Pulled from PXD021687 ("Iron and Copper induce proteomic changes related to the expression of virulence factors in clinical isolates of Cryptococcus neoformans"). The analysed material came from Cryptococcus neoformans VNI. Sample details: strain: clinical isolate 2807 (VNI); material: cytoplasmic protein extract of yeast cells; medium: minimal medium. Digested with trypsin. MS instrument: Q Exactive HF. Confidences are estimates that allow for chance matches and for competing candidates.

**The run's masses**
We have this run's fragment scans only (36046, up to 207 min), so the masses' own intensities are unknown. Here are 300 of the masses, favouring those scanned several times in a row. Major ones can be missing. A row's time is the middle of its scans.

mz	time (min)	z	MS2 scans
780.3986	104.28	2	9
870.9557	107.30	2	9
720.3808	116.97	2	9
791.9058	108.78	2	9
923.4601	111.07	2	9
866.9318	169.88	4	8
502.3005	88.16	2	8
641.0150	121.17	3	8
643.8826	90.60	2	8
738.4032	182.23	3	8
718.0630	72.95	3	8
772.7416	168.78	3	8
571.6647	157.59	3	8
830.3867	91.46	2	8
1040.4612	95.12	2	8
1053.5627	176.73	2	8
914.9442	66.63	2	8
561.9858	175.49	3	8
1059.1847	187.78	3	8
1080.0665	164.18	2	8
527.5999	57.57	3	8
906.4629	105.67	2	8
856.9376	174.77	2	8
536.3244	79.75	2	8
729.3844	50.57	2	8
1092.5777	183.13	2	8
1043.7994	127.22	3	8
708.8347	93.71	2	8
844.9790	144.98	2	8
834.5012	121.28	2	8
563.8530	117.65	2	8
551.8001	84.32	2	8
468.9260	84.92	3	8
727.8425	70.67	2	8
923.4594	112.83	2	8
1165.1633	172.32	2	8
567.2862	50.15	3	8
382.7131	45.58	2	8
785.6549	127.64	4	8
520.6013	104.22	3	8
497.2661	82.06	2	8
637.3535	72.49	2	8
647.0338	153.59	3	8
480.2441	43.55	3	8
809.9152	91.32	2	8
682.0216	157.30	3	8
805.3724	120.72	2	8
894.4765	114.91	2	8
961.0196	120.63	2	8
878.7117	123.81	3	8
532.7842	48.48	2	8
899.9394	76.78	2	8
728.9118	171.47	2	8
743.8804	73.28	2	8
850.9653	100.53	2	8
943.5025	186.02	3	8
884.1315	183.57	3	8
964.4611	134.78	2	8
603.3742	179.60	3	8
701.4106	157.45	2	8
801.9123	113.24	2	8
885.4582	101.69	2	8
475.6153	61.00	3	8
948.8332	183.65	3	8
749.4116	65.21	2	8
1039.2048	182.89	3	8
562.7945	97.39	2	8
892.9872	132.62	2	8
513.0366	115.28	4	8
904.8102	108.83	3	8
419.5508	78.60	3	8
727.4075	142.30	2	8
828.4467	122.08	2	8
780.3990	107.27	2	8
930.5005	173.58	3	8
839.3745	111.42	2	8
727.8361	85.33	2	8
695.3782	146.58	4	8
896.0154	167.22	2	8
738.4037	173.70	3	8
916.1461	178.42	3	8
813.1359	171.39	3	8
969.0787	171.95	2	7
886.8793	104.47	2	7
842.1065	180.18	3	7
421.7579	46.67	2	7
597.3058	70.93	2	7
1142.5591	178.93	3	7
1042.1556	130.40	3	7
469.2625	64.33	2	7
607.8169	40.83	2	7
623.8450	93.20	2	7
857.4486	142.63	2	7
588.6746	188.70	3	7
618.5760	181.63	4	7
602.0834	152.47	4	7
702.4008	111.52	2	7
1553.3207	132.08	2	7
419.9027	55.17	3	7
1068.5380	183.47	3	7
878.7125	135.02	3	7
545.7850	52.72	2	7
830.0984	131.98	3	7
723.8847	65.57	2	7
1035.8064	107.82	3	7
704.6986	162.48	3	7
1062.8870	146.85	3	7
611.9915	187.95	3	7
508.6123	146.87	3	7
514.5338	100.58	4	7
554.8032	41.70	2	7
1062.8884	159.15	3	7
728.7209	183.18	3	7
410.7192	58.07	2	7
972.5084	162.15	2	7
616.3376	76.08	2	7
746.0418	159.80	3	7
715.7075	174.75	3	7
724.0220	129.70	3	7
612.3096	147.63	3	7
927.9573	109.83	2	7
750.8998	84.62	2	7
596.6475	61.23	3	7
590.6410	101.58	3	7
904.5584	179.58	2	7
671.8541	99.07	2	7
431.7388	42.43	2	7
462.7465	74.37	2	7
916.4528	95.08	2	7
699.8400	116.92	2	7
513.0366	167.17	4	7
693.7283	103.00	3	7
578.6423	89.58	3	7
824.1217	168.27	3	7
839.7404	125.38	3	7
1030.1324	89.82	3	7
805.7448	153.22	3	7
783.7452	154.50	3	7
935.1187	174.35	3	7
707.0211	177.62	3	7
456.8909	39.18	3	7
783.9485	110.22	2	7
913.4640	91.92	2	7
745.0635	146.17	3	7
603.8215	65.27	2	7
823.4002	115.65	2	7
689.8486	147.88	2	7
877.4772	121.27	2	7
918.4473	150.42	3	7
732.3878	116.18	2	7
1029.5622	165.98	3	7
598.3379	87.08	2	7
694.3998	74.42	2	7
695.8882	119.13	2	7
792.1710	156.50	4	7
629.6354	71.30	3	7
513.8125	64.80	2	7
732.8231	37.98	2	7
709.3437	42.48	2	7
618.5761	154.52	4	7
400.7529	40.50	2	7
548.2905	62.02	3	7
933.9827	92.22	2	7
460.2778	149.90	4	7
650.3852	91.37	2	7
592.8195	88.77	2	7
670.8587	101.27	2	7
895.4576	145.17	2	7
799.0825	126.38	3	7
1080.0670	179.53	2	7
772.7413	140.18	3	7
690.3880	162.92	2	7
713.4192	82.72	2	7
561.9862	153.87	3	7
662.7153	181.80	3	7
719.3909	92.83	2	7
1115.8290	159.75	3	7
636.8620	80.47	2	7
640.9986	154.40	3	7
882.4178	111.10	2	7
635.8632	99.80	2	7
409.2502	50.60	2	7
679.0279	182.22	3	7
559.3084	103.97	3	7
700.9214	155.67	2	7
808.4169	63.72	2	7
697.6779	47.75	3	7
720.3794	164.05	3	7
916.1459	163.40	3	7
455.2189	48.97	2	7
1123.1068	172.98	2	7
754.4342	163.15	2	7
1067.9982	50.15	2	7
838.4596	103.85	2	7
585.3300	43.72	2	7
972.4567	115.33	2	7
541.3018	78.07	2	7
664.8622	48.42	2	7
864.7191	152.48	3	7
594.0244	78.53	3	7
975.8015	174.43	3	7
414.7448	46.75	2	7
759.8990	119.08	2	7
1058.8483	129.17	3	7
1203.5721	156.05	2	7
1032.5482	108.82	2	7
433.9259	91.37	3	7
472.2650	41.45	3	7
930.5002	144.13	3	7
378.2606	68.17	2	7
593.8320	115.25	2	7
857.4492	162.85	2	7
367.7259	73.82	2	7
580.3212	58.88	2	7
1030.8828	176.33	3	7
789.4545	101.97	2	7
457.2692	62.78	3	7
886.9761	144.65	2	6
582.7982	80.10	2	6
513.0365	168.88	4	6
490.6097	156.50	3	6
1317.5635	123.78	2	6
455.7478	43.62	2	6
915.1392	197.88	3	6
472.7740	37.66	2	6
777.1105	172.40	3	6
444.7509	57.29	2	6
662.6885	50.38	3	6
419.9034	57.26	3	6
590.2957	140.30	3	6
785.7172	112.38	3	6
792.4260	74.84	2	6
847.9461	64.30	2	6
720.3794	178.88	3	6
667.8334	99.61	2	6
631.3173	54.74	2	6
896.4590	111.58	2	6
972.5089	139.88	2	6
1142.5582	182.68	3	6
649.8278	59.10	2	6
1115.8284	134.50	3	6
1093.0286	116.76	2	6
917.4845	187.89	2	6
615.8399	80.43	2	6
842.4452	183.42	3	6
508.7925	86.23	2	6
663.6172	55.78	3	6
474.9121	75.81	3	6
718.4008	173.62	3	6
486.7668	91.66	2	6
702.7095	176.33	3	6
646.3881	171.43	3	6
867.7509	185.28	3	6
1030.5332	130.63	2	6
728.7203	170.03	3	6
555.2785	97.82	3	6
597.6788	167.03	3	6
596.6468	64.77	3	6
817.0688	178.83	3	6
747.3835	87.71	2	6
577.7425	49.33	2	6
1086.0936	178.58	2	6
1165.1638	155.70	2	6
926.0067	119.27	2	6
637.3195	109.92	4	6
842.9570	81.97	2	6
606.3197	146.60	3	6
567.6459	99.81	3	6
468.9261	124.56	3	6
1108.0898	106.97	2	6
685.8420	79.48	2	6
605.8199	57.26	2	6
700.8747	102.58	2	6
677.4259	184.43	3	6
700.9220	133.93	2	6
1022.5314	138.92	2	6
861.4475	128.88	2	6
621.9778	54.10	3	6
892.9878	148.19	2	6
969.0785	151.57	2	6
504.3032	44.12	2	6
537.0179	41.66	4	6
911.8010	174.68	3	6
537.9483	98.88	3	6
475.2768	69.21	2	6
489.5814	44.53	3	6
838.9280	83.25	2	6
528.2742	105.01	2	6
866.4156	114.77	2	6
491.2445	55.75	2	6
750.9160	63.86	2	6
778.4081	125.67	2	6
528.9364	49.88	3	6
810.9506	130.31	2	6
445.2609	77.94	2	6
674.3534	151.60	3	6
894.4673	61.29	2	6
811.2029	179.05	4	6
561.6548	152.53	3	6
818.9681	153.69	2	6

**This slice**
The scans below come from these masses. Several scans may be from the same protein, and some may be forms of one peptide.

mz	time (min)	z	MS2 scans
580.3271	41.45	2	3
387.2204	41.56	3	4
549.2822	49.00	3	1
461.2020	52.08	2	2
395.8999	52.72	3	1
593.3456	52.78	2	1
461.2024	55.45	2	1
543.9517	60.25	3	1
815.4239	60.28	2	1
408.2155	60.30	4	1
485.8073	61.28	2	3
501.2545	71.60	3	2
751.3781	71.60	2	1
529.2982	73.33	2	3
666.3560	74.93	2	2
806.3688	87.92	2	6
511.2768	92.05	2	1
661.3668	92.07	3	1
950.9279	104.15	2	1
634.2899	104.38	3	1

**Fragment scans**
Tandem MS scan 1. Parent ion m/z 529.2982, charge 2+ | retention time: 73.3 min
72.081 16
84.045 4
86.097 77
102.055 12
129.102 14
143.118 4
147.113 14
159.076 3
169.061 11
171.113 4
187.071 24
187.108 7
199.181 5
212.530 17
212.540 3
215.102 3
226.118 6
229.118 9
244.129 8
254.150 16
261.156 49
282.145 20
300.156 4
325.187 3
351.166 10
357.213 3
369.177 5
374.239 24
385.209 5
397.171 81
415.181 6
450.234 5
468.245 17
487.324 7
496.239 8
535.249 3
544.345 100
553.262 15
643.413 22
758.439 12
ID: EGLDVGLINK
How sure: 99%
Not ruled out: none
Fragment ions: immonium V = 72.081, immonium E-H2O = 84.045, immonium L/I = 86.097, a1 = 102.055, y1-H2O = 129.102, int. GL-CO = 143.118, y1 = 147.113, a2 = 159.076, b2-H2O = 169.061, int. GL = 171.113, b2 = 187.071, int. DV-CO = 187.108, int. DV = 215.102, int. LD = 229.118, y2-NH3 = 244.129, y2 = 261.156, b3-H2O = 282.145, b3 = 300.156, y3-NH3 = 357.213, y3 = 374.239, int. GLDV = 385.209, b4-H2O = 397.171, b4 = 415.181, y4 = 487.324, b5-H2O = 496.239, y5 = 544.345, b6-H2O = 553.262, y6 = 643.413, y7 = 758.439

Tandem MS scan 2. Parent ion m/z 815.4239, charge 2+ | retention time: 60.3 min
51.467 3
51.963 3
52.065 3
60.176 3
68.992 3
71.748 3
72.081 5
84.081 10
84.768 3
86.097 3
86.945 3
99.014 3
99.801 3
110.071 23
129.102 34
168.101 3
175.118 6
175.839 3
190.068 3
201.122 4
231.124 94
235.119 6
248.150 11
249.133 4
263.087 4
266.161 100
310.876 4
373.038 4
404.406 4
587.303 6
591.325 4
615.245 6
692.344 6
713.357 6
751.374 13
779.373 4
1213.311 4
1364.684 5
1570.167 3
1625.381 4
ID: KHPEVFLSSGIMER
How sure: 90%
Not ruled out: none
Fragment ions: immonium V = 72.081, immonium K-NH3 = 84.081, immonium L/I = 86.097, immonium H = 110.071, y1 = 175.118, int. LS = 201.122, int. HP = 235.119, b2-H2O = 248.150, b2-NH3 = 249.133, b2 = 266.161, b5 = 591.325, y6 = 692.344, y13²⁺ = 751.374, y7 = 779.373, y12 = 1364.684

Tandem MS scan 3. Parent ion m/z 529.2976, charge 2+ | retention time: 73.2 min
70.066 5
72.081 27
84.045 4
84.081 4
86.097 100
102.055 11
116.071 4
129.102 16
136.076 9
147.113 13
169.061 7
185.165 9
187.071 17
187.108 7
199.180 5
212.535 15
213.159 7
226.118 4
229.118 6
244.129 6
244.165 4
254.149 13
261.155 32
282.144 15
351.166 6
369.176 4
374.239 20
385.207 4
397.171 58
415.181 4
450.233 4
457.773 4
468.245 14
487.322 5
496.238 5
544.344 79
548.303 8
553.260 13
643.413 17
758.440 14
The same precursor as scan 1 and at about the same time. Recurring here: scan 1's b4, y1, y2, y3, y4, y5, y6 and y7.
ID: EGLDVGLINK
How sure: 99%
Not ruled out: none
Fragment ions: immonium V = 72.081, immonium E-H2O = 84.045, immonium K-NH3 = 84.081, immonium L/I = 86.097, a1 = 102.055, y1-H2O = 129.102, y1 = 147.113, b2-H2O = 169.061, b2 = 187.071, int. LD = 229.118, y2-NH3 = 244.129, y2 = 261.155, b3-H2O = 282.144, y3 = 374.239, int. GLDV = 385.207, b4-H2O = 397.171, b4 = 415.181, y4 = 487.322, b5-H2O = 496.238, y5 = 544.344, b6-H2O = 553.260, y6 = 643.413, y7 = 758.440

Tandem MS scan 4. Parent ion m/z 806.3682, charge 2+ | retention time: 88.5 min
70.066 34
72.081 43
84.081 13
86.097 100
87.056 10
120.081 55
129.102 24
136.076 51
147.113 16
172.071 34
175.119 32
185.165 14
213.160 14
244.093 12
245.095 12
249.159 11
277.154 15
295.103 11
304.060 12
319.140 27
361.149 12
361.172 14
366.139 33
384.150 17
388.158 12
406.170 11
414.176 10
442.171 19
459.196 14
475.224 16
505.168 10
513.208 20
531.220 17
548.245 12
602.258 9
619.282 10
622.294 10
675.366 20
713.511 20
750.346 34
ID: GNFSAAAGWGAFNADR
How sure: 99%
Not ruled out: none
Fragment ions: immonium N = 87.056, immonium F = 120.081, b2 = 172.071, y1 = 175.119, b3 = 319.140, b4-H2O = 388.158, b4 = 406.170, b5-H2O = 459.196, y4 = 475.224, b6-NH3 = 531.220, b6 = 548.245, b7-NH3 = 602.258, b7 = 619.282, y5 = 622.294, y7 = 750.346

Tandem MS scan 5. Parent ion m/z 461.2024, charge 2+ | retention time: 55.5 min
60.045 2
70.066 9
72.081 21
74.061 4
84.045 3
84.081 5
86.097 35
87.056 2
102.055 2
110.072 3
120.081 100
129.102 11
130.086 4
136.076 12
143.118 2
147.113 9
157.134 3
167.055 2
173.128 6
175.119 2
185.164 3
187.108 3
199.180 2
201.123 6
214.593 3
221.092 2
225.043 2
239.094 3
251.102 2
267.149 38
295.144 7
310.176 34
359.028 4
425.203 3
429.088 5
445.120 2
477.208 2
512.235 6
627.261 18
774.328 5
ID: FFDSDYK
How sure: 99%
Not ruled out: none
Fragment ions: immonium S = 60.045, immonium K-NH3 = 84.081, immonium F = 120.081, y1-H2O = 129.102, y1-NH3 = 130.086, immonium Y = 136.076, y1 = 147.113, a2 = 267.149, b2 = 295.144, y2 = 310.176, y3 = 425.203, y4 = 512.235, y5 = 627.261, y6 = 774.328

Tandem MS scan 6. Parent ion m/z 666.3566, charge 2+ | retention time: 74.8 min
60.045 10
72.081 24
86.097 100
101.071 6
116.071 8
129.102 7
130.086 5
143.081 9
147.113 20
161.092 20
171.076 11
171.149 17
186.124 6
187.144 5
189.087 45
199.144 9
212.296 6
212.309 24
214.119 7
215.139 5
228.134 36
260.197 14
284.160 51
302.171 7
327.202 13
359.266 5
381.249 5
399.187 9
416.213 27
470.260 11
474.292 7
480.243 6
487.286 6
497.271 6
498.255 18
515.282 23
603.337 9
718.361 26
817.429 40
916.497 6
ID: STLNVVDEDVIK
How sure: 99%
Not ruled out: none
Fragment ions: a1 = 60.045, immonium V = 72.081, immonium L/I = 86.097, y1-H2O = 129.102, y1-NH3 = 130.086, y1 = 147.113, a2 = 161.092, b2-H2O = 171.076, int. VV-CO = 171.149, int. NV-CO = 186.124, int. TL-CO = 187.144, b2 = 189.087, int. VV = 199.144, int. NV = 214.119, int. TL = 215.139, int. LN = 228.134, y2 = 260.197, b3-H2O = 284.160, b3 = 302.171, int. LNV = 327.202, y3 = 359.266, b4-NH3 = 399.187, b4 = 416.213, y4 = 474.292, a5 = 487.286, b5-H2O = 497.271, b5-NH3 = 498.255, b5 = 515.282, y5 = 603.337, y6 = 718.361, y7 = 817.429, y8 = 916.497

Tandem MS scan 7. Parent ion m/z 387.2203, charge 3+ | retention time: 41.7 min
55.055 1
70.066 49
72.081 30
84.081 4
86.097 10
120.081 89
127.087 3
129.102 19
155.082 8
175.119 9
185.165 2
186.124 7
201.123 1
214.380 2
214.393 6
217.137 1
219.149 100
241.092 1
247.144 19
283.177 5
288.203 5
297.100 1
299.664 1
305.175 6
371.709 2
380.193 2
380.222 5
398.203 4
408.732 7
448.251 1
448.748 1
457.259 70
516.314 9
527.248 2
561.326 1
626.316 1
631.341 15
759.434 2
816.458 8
ID: FVPGKDEVIR
How sure: 99%
Not ruled out: none
Fragment ions: immonium P = 70.066, immonium V = 72.081, immonium K-NH3 = 84.081, immonium L/I = 86.097, immonium F = 120.081, int. PG-CO = 127.087, int. PG = 155.082, y1 = 175.119, int. GK = 186.124, a2 = 219.149, b2 = 247.144, int. PGK = 283.177, y2 = 288.203, y8³⁺ = 305.175, y6-NH3²⁺ = 371.709, y6²⁺ = 380.222, int. PGKD = 398.203, y7²⁺ = 408.732, y8-H2O²⁺ = 448.251, y8-NH3²⁺ = 448.748, y8²⁺ = 457.259, y4 = 516.314, int. PGKDE = 527.248, int. PGKDEV = 626.316, y5 = 631.341, y6 = 759.434, y7 = 816.458

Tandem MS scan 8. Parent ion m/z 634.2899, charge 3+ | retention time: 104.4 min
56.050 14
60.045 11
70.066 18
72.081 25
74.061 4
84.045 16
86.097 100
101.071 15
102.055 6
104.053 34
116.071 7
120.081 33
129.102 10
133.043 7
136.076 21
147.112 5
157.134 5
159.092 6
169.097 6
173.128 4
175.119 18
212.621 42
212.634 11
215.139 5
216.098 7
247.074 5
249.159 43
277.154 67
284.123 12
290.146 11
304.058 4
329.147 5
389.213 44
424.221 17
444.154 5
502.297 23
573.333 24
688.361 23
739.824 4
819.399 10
ID: LYFPADC[Carbamidomethyl]SQMDAIVDR
How sure: 99%
Not ruled out: none
Fragment ions: immonium S = 60.045, immonium P = 70.066, immonium V = 72.081, immonium Q-NH3 = 84.045, immonium L/I = 86.097, immonium Q = 101.071, immonium M = 104.053, immonium F = 120.081, immonium C(cam) = 133.043, immonium Y = 136.076, int. PA = 169.097, y1 = 175.119, int. SQ = 216.098, int. MD = 247.074, a2 = 249.159, b2 = 277.154, int. PAD = 284.123, y2 = 290.146, y3 = 389.213, b3 = 424.221, int. PADC[Carbamidomethyl] = 444.154, y4 = 502.297, y5 = 573.333, y6 = 688.361, y7 = 819.399

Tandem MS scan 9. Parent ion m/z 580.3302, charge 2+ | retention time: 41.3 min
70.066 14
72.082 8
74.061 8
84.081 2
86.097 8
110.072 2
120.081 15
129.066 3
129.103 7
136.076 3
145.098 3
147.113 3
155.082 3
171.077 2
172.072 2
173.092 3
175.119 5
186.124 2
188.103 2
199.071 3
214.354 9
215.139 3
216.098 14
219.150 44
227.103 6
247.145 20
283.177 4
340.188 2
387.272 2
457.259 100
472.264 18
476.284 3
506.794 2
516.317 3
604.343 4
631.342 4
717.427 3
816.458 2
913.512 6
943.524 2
Same neutral mass as scan 7, in a different charge state and at about the same time. Shared peaks include that scan's b2, y1, y4, y5, y7 and y8²⁺.
ID: FVPGKDEVIR
How sure: 99%
Not ruled out: none
Fragment ions: immonium P = 70.066, immonium V = 72.082, immonium K-NH3 = 84.081, immonium L/I = 86.097, immonium F = 120.081, int. PG = 155.082, y1 = 175.119, int. GK = 186.124, a2 = 219.150, b2 = 247.145, int. PGK = 283.177, y3 = 387.272, y8²⁺ = 457.259, y9²⁺ = 506.794, y4 = 516.317, y5 = 631.342, y7 = 816.458, y8 = 913.512

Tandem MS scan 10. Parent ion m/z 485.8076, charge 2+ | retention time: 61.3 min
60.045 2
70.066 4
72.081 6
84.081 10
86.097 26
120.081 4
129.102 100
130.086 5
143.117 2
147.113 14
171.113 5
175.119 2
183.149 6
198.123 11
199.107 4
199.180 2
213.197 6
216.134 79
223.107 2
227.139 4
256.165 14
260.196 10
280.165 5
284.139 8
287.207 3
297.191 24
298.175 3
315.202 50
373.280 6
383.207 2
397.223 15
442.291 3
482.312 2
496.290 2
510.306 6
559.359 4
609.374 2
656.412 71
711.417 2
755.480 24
ID: SKVPWILK
How sure: 99%
Not ruled out: none
Fragment ions: a1 = 60.045, immonium P = 70.066, immonium V = 72.081, immonium K-NH3 = 84.081, immonium L/I = 86.097, y1-H2O = 129.102, y1-NH3 = 130.086, y1 = 147.113, b2-H2O = 198.123, b2-NH3 = 199.107, b2 = 216.134, y2 = 260.196, int. PW = 284.139, a3 = 287.207, b3-H2O = 297.191, b3-NH3 = 298.175, b3 = 315.202, y3 = 373.280, int. VPW = 383.207, int. PWI = 397.223, y7²⁺ = 442.291, int. VPWI = 496.290, int. PWIL = 510.306, y4 = 559.359, y5 = 656.412, b6 = 711.417, y6 = 755.480

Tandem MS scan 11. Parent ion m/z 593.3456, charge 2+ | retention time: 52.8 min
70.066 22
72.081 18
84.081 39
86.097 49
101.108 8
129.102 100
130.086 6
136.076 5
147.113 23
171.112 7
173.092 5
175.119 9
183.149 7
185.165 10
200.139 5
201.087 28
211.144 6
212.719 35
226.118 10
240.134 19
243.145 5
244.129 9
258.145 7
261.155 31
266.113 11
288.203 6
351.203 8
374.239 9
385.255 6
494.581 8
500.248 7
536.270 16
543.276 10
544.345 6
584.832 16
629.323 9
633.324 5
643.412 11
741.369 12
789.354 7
Compared with scan 1, the neutral mass is about 128.09 Da heavier. Recurring here: scan 1's y1, y2, y3, y5 and y6. Moved by the same mass: scan 1's b4 to 543.276 (b5 here).
ID: KEGLDVGLINK
How sure: 99%
Not ruled out: none
Fragment ions: immonium V = 72.081, immonium K-NH3 = 84.081, immonium L/I = 86.097, a1 = 101.108, y1-H2O = 129.102, y1-NH3 = 130.086, y1 = 147.113, b2-H2O = 240.134, y2-H2O = 243.145, y2-NH3 = 244.129, b2 = 258.145, y2 = 261.155, y3 = 374.239, b5 = 543.276, y5 = 544.345, parent-NH3²⁺ = 584.832, y6 = 643.412

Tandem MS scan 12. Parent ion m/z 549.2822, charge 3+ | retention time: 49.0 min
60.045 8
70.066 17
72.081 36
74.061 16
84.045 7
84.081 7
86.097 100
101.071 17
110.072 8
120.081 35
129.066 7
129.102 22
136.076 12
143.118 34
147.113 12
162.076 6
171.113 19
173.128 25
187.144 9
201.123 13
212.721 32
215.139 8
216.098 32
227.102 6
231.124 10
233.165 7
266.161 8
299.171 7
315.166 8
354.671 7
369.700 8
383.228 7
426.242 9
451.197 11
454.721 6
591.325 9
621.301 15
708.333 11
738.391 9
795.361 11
Relative to scan 2, the neutral mass is about 15.99 Da heavier. Recurring here: scan 2's b2 and b5. Moved by the same mass: scan 2's y6 to 708.333, y7 to 795.361.
ID: KHPEVFLSSGIM[Oxidation]ER
How sure: 99%
Not ruled out: none
Fragment ions: immonium S = 60.045, immonium P = 70.066, immonium V = 72.081, immonium E-H2O = 84.045, immonium K-NH3 = 84.081, immonium L/I = 86.097, immonium H = 110.072, immonium F = 120.081, int. GI-CO = 143.118, int. GI = 171.113, int. LS-CO = 173.128, int. LS = 201.123, int. PE = 227.102, b2 = 266.161, y6²⁺ = 354.671, b6²⁺ = 369.700, b7²⁺ = 426.242, y3 = 451.197, b5 = 591.325, y5 = 621.301, y6 = 708.333, b6 = 738.391, y7 = 795.361

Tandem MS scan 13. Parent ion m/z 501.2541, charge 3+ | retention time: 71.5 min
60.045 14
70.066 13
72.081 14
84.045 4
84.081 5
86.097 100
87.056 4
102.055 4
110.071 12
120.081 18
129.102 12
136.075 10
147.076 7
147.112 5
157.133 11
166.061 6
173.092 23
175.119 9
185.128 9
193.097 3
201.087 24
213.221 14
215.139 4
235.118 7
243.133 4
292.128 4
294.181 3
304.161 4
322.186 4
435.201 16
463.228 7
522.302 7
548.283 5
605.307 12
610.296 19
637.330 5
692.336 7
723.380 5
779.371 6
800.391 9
Relative to scan 2, this peptide measures about 128.09 Da lighter. Recurring here: that scan's y1, y6 and y7. Moved by the same mass: that scan's b5 to 463.228 (b4 here).
ID: HPEVFLSSGIMER
How sure: 99%
Not ruled out: none
Fragment ions: immonium S = 60.045, immonium P = 70.066, immonium V = 72.081, immonium E-H2O = 84.045, immonium L/I = 86.097, immonium E = 102.055, immonium H = 110.071, immonium F = 120.081, y1 = 175.119, b2 = 235.118, y2 = 304.161, y3 = 435.201, b4 = 463.228, y4 = 548.283, y5 = 605.307, b5 = 610.296, y6 = 692.336, b6 = 723.380, y7 = 779.371

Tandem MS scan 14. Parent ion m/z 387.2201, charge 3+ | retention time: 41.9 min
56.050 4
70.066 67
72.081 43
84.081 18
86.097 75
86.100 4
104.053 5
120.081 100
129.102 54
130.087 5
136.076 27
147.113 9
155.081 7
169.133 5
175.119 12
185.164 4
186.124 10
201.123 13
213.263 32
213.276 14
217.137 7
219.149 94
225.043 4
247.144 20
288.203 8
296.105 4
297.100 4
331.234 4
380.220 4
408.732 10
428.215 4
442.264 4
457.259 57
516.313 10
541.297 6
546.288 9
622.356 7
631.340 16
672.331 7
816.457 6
Same precursor as scan 7 and at about the same time. Recurring here: that scan's y1, y2, y4, y5, y6²⁺, y7, y7²⁺ and y8²⁺.
ID: FVPGKDEVIR
How sure: 99%
Not ruled out: none
Fragment ions: immonium P = 70.066, immonium V = 72.081, immonium K-NH3 = 84.081, immonium L/I = 86.097, immonium F = 120.081, int. PG = 155.081, y1 = 175.119, int. GK = 186.124, a2 = 219.149, b2 = 247.144, y2 = 288.203, y6²⁺ = 380.220, y7²⁺ = 408.732, b8-NH3²⁺ = 428.215, y8²⁺ = 457.259, y4 = 516.313, y5 = 631.340, y7 = 816.457

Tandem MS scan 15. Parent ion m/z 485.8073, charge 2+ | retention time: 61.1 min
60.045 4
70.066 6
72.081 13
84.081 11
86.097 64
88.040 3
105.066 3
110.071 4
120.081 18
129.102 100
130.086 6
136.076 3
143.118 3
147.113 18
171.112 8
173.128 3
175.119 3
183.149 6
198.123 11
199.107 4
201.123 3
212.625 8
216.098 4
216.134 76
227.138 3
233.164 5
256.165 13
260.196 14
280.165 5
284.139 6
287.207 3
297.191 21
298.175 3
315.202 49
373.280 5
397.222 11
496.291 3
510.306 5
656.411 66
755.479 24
The same precursor as scan 10 and at about the same time. Shared peaks include that scan's b2, b3, y1, y2, y3, y5 and y6.
ID: SKVPWILK
How sure: 99%
Not ruled out: none
Fragment ions: a1 = 60.045, immonium P = 70.066, immonium V = 72.081, immonium K-NH3 = 84.081, immonium L/I = 86.097, y1-H2O = 129.102, y1-NH3 = 130.086, y1 = 147.113, b2-H2O = 198.123, b2-NH3 = 199.107, b2 = 216.134, y2 = 260.196, int. PW = 284.139, a3 = 287.207, b3-H2O = 297.191, b3-NH3 = 298.175, b3 = 315.202, y3 = 373.280, int. PWI = 397.222, int. VPWI = 496.291, int. PWIL = 510.306, y5 = 656.411, y6 = 755.479

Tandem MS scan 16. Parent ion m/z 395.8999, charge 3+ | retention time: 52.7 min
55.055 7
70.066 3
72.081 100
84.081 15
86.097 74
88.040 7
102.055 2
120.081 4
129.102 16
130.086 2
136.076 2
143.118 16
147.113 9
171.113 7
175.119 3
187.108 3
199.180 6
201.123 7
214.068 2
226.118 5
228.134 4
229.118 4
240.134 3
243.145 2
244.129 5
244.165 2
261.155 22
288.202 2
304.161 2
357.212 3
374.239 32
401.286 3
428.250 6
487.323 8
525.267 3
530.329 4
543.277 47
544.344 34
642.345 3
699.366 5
The same neutral mass as scan 11, at another charge and at about the same time. Shared peaks include that scan's b5, y1, y2, y3 and y5.
ID: KEGLDVGLINK
How sure: 99%
Not ruled out: none
Fragment ions: immonium V = 72.081, immonium K-NH3 = 84.081, immonium L/I = 86.097, immonium D = 88.040, immonium E = 102.055, y1-H2O = 129.102, y1-NH3 = 130.086, int. GL-CO = 143.118, y1 = 147.113, int. GL = 171.113, int. LD-CO = 201.123, int. IN = 228.134, int. LD = 229.118, b2-H2O = 240.134, y2-H2O = 243.145, y2-NH3 = 244.129, y4²⁺ = 244.165, y2 = 261.155, y3-NH3 = 357.212, y3 = 374.239, b4 = 428.250, y4 = 487.323, b5-H2O = 525.267, b5 = 543.277, y5 = 544.344, b6 = 642.345, b7 = 699.366

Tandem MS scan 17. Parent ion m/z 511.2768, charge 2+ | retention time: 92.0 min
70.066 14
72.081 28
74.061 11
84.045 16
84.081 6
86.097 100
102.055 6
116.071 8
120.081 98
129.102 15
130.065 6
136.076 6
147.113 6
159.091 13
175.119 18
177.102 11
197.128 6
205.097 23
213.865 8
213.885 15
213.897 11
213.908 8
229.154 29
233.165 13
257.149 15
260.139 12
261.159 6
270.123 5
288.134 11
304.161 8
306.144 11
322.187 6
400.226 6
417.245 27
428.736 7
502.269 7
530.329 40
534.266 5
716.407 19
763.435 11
ID: FGTWLLER
How sure: 99%
Not ruled out: none
Fragment ions: immonium T = 74.061, immonium E-H2O = 84.045, immonium L/I = 86.097, immonium E = 102.055, immonium F = 120.081, immonium W = 159.091, y1 = 175.119, a2 = 177.102, b2 = 205.097, b3-H2O = 288.134, y2 = 304.161, b3 = 306.144, y3 = 417.245, y7-H2O²⁺ = 428.736, parent-H2O²⁺ = 502.269, y4 = 530.329, y5 = 716.407

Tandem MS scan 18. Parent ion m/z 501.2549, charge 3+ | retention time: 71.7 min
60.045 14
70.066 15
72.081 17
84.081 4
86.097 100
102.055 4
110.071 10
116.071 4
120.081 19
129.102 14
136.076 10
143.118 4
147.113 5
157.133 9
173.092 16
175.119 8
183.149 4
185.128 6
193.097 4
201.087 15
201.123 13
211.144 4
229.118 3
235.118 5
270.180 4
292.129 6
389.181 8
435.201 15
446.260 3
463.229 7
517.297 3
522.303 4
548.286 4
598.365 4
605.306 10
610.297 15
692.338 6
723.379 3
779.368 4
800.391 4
Same precursor as scan 13 and at about the same time. Recurring here: scan 13's b5, b6, y1, y3, y4, y5, y6 and y7.
ID: HPEVFLSSGIMER
How sure: 99%
Not ruled out: none
Fragment ions: immonium S = 60.045, immonium P = 70.066, immonium V = 72.081, immonium L/I = 86.097, immonium E = 102.055, immonium H = 110.071, immonium F = 120.081, y1 = 175.119, int. LS = 201.123, int. EV = 229.118, b2 = 235.118, y3 = 435.201, b4 = 463.229, y4 = 548.286, y5 = 605.306, b5 = 610.297, y6 = 692.338, b6 = 723.379, y7 = 779.368

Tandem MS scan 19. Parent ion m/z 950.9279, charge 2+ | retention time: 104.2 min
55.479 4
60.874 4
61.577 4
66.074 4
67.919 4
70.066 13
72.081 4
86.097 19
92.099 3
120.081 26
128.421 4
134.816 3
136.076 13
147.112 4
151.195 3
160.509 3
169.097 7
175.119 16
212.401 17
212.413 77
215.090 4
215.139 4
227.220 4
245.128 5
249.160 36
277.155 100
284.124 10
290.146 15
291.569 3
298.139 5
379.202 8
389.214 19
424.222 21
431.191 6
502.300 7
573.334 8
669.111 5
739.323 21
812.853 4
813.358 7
Same neutral mass as scan 8, at another charge and at about the same time. The peaks in common include that scan's b2, b3, y1, y2, y3, y4 and y5.
ID: LYFPADC[Carbamidomethyl]SQMDAIVDR
How sure: 90%
Not ruled out: none
Fragment ions: immonium P = 70.066, immonium V = 72.081, immonium L/I = 86.097, immonium F = 120.081, immonium Y = 136.076, int. PA = 169.097, y1 = 175.119, int. FP = 245.128, a2 = 249.160, b2 = 277.155, int. PAD = 284.124, y2 = 290.146, y3 = 389.214, b3 = 424.222, int. FPAD = 431.191, y4 = 502.300, y5 = 573.334, y13²⁺ = 739.323, y14²⁺ = 812.853, y14²⁺ isotope = 813.358

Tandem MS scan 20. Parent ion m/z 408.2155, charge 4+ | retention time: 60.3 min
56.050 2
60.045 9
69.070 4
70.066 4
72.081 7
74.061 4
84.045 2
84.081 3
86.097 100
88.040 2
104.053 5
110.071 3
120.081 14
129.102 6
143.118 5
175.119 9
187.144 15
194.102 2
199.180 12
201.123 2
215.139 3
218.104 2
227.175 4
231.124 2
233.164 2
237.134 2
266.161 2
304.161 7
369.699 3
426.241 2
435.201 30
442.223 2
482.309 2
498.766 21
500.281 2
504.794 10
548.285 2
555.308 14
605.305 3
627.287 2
Relative to scan 12, this peptide measures about 15.99 Da lighter. Recurring here: scan 12's b2, b6²⁺ and b7²⁺. Shifted by that mass: scan 12's y3 to 435.201, y5 to 605.305.
ID: KHPEVFLSSGIMER
How sure: 99%
Not ruled out: none
Fragment ions: immonium S = 60.045, immonium P = 70.066, immonium V = 72.081, immonium E-H2O = 84.045, immonium K-NH3 = 84.081, immonium L/I = 86.097, immonium M = 104.053, immonium H = 110.071, immonium F = 120.081, y1 = 175.119, int. LS = 201.123, y3²⁺ = 218.104, b2 = 266.161, y2 = 304.161, b6²⁺ = 369.699, b7²⁺ = 426.241, y3 = 435.201, y4 = 548.285, y5 = 605.305

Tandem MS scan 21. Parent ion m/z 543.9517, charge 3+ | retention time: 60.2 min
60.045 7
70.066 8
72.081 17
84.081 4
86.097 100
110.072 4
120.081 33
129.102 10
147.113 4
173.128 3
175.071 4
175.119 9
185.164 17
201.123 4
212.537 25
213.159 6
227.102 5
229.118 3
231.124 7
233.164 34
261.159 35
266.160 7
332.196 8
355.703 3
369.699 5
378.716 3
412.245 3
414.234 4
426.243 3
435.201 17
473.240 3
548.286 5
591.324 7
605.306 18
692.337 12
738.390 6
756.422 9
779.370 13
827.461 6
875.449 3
The same neutral mass as scan 2, in a different charge state and at about the same time. The peaks in common include that scan's b2, b5, y1, y6 and y7.
ID: KHPEVFLSSGIMER
How sure: 99%
Not ruled out: none
Fragment ions: immonium S = 60.045, immonium P = 70.066, immonium V = 72.081, immonium K-NH3 = 84.081, immonium L/I = 86.097, immonium H = 110.072, immonium F = 120.081, int. LS-CO = 173.128, int. SS = 175.071, y1 = 175.119, int. LS = 201.123, int. PE = 227.102, int. EV = 229.118, int. FL-CO = 233.164, int. FL = 261.159, b2 = 266.160, b6²⁺ = 369.699, b7²⁺ = 426.243, y3 = 435.201, int. PEVF = 473.240, y4 = 548.286, b5 = 591.324, y5 = 605.306, y6 = 692.337, b6 = 738.390, y7 = 779.370

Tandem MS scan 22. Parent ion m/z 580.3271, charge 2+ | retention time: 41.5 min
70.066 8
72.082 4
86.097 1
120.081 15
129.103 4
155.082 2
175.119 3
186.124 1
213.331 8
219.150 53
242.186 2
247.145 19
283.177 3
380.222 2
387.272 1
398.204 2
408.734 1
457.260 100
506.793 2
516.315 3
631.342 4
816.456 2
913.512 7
Same neutral mass as scan 7, at another charge and at about the same time. Shared peaks include scan 7's b2, y1, y4, y5, y6²⁺, y7, y7²⁺ and y8²⁺.
ID: FVPGKDEVIR
How sure: 99%
Not ruled out: none
Fragment ions: immonium P = 70.066, immonium V = 72.082, immonium L/I = 86.097, immonium F = 120.081, int. PG = 155.082, y1 = 175.119, int. GK = 186.124, a2 = 219.150, b2 = 247.145, int. PGK = 283.177, y6²⁺ = 380.222, y3 = 387.272, int. PGKD = 398.204, y7²⁺ = 408.734, y8²⁺ = 457.260, y9²⁺ = 506.793, y4 = 516.315, y5 = 631.342, y7 = 816.456, y8 = 913.512

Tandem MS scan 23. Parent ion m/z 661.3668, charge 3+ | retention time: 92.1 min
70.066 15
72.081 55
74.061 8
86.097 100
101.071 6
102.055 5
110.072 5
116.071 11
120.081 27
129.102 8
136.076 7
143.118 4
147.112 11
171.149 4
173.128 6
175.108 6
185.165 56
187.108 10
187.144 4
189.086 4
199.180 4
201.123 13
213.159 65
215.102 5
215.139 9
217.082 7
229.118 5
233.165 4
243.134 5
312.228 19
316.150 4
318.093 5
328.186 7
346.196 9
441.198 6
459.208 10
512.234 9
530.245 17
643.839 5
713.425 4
ID: VLVIDSDLEGSTGLSVIHK
How sure: 60%
Not ruled out: none
Fragment ions: immonium V = 72.081, y1²⁺ = 74.061, immonium L/I = 86.097, immonium E = 102.055, immonium H = 110.072, y1-H2O = 129.102, y1 = 147.112, int. LS-CO = 173.128, a2 = 185.165, int. SV = 187.108, int. ST = 189.086, int. LS = 201.123, b2 = 213.159, int. LE-CO = 215.139, int. ID = 229.118, int. LE = 243.134, b3 = 312.228, int. IDS = 316.150, int. DSD = 318.093, int. VID = 328.186

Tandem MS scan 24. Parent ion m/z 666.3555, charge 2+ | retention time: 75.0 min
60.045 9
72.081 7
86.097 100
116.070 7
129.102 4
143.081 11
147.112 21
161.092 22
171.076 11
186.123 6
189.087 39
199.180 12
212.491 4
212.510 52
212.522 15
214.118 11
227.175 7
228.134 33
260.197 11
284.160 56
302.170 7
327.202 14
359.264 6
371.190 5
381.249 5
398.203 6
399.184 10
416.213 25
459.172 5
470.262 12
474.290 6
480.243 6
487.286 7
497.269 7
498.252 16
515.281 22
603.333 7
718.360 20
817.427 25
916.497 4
Same precursor as scan 6 and at about the same time. The peaks in common include that scan's y1, y2, y3, y4, y5, y6, y7 and y8.
ID: STLNVVDEDVIK
How sure: 99%
Not ruled out: none
Fragment ions: a1 = 60.045, immonium V = 72.081, immonium L/I = 86.097, y1-H2O = 129.102, y1 = 147.112, a2 = 161.092, b2-H2O = 171.076, int. NV-CO = 186.123, b2 = 189.087, int. NV = 214.118, int. LN = 228.134, y2 = 260.197, b3-H2O = 284.160, b3 = 302.170, int. LNV = 327.202, y3 = 359.264, b4-H2O = 398.203, b4-NH3 = 399.184, b4 = 416.213, int. VDED = 459.172, y4 = 474.290, a5 = 487.286, b5-H2O = 497.269, b5-NH3 = 498.252, b5 = 515.281, y5 = 603.333, y6 = 718.360, y7 = 817.427, y8 = 916.497

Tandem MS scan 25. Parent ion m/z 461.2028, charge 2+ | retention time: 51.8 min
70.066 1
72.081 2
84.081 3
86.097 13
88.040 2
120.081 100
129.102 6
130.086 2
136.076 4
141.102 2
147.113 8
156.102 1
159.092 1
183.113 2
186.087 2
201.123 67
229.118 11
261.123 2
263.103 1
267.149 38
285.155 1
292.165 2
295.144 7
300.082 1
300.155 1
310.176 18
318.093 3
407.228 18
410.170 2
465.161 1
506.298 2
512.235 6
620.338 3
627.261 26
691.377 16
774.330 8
Same precursor as scan 5, but 4 min earlier. The peaks in common include scan 5's b2, y1, y2, y4, y5 and y6.
ID: FFDSDYK
How sure: 99%
Not ruled out: none
Fragment ions: immonium K-NH3 = 84.081, immonium D = 88.040, immonium F = 120.081, y1-H2O = 129.102, y1-NH3 = 130.086, immonium Y = 136.076, y1 = 147.113, int. FD = 263.103, a2 = 267.149, y2-H2O = 292.165, b2 = 295.144, int. DSD-H2O = 300.082, y2 = 310.176, int. DSD = 318.093, b3 = 410.170, int. FDSD = 465.161, y4 = 512.235, y5 = 627.261, y6 = 774.330
Another precursor seems to contribute: DIANVPYK/2 at m/z 460.25, with b2 = 229.118, b3 = 300.155, y3 = 407.228, y4 = 506.298, y5 = 620.338, y6 = 691.377

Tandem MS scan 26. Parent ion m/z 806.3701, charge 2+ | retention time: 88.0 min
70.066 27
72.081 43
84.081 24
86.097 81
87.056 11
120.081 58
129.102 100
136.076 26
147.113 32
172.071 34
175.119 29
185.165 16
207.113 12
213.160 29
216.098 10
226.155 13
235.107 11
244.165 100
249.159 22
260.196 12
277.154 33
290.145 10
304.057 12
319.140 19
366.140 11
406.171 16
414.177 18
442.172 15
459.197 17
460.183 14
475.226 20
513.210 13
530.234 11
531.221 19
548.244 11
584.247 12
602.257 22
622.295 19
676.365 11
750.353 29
The same precursor as scan 4 and at about the same time. Shared peaks include that scan's b2, b3, b4, b6, y1, y4, y5 and y7.
ID: GNFSAAAGWGAFNADR
How sure: 99%
Not ruled out: none
Fragment ions: immonium N = 87.056, immonium F = 120.081, b2 = 172.071, y1 = 175.119, y2 = 290.145, b3 = 319.140, b4 = 406.171, b5-H2O = 459.197, b5-NH3 = 460.183, y4 = 475.226, b6-H2O = 530.234, b6-NH3 = 531.221, b6 = 548.244, b7-NH3 = 602.257, y5 = 622.295, y7 = 750.353

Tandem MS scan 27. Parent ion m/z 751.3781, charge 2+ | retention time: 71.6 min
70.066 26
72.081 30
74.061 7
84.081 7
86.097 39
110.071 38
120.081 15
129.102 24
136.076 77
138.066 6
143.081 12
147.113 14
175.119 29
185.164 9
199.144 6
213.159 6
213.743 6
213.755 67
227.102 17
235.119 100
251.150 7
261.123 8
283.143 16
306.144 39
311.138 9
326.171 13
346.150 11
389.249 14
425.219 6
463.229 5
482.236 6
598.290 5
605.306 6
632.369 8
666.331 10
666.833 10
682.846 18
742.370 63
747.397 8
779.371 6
The same neutral mass as scan 13, at another charge and at about the same time. Shared peaks include scan 13's b2, b4, y1, y5 and y7.
ID: HPEVFLSSGIMER
How sure: 99%
Not ruled out: none
Fragment ions: immonium P = 70.066, immonium V = 72.081, immonium L/I = 86.097, immonium H = 110.071, immonium F = 120.081, y1 = 175.119, int. PE = 227.102, b2 = 235.119, int. PEV = 326.171, b3-H2O = 346.150, b4 = 463.229, y5 = 605.306, y12²⁺ = 682.846, parent-H2O²⁺ = 742.370, y7 = 779.371

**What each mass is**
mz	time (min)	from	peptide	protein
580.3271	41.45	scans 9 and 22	FVPGKDEVIR	Transketolase (J9VM30)
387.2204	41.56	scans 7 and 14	FVPGKDEVIR	Transketolase (J9VM30)
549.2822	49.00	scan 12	KHPEVFLSSGIM[Oxidation]ER	Transketolase (J9VM30)
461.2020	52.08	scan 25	FFDSDYK	Transketolase (J9VM30)
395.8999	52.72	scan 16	KEGLDVGLINK	Transketolase (J9VM30)
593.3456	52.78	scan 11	KEGLDVGLINK	Transketolase (J9VM30)
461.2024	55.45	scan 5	FFDSDYK	Transketolase (J9VM30)
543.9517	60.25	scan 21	KHPEVFLSSGIMER	Transketolase (J9VM30)
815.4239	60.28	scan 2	KHPEVFLSSGIMER	Transketolase (J9VM30)
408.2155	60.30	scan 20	KHPEVFLSSGIMER	Transketolase (J9VM30)
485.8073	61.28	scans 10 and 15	SKVPWILK	Transketolase (J9VM30)
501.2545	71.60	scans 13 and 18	HPEVFLSSGIMER	Transketolase (J9VM30)
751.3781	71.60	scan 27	HPEVFLSSGIMER	Transketolase (J9VM30)
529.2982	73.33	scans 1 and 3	EGLDVGLINK	Transketolase (J9VM30)
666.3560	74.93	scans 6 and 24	STLNVVDEDVIK	Transketolase (J9VM30)
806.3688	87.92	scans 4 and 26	GNFSAAAGWGAFNADR	Transketolase (J9VM30)
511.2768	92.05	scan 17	FGTWLLER	Transketolase (J9VM30)
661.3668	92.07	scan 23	VLVIDSDLEGSTGLSVIHK (uncertain)	Transketolase (J9VM30), if the peptide is right
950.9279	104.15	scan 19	LYFPADC[Carbamidomethyl]SQMDAIVDR	Transketolase (J9VM30)
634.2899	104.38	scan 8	LYFPADC[Carbamidomethyl]SQMDAIVDR	Transketolase (J9VM30)

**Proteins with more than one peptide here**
- Scans 1, 2, 3, 4, 5, 6, 7, 8, 9, 10, 11, 12, 13, 14, 15, 16, 17, 18, 19, 20, 21, 22, 24, 25, 26 and 27: 11 peptides of Transketolase (CNAG_03040, J9VM30). These scans cover residues 371-400, 466-481, 496-503, 509-525, 551-573 and 597-604 of its 646 residues. Scan 23 may belong here too.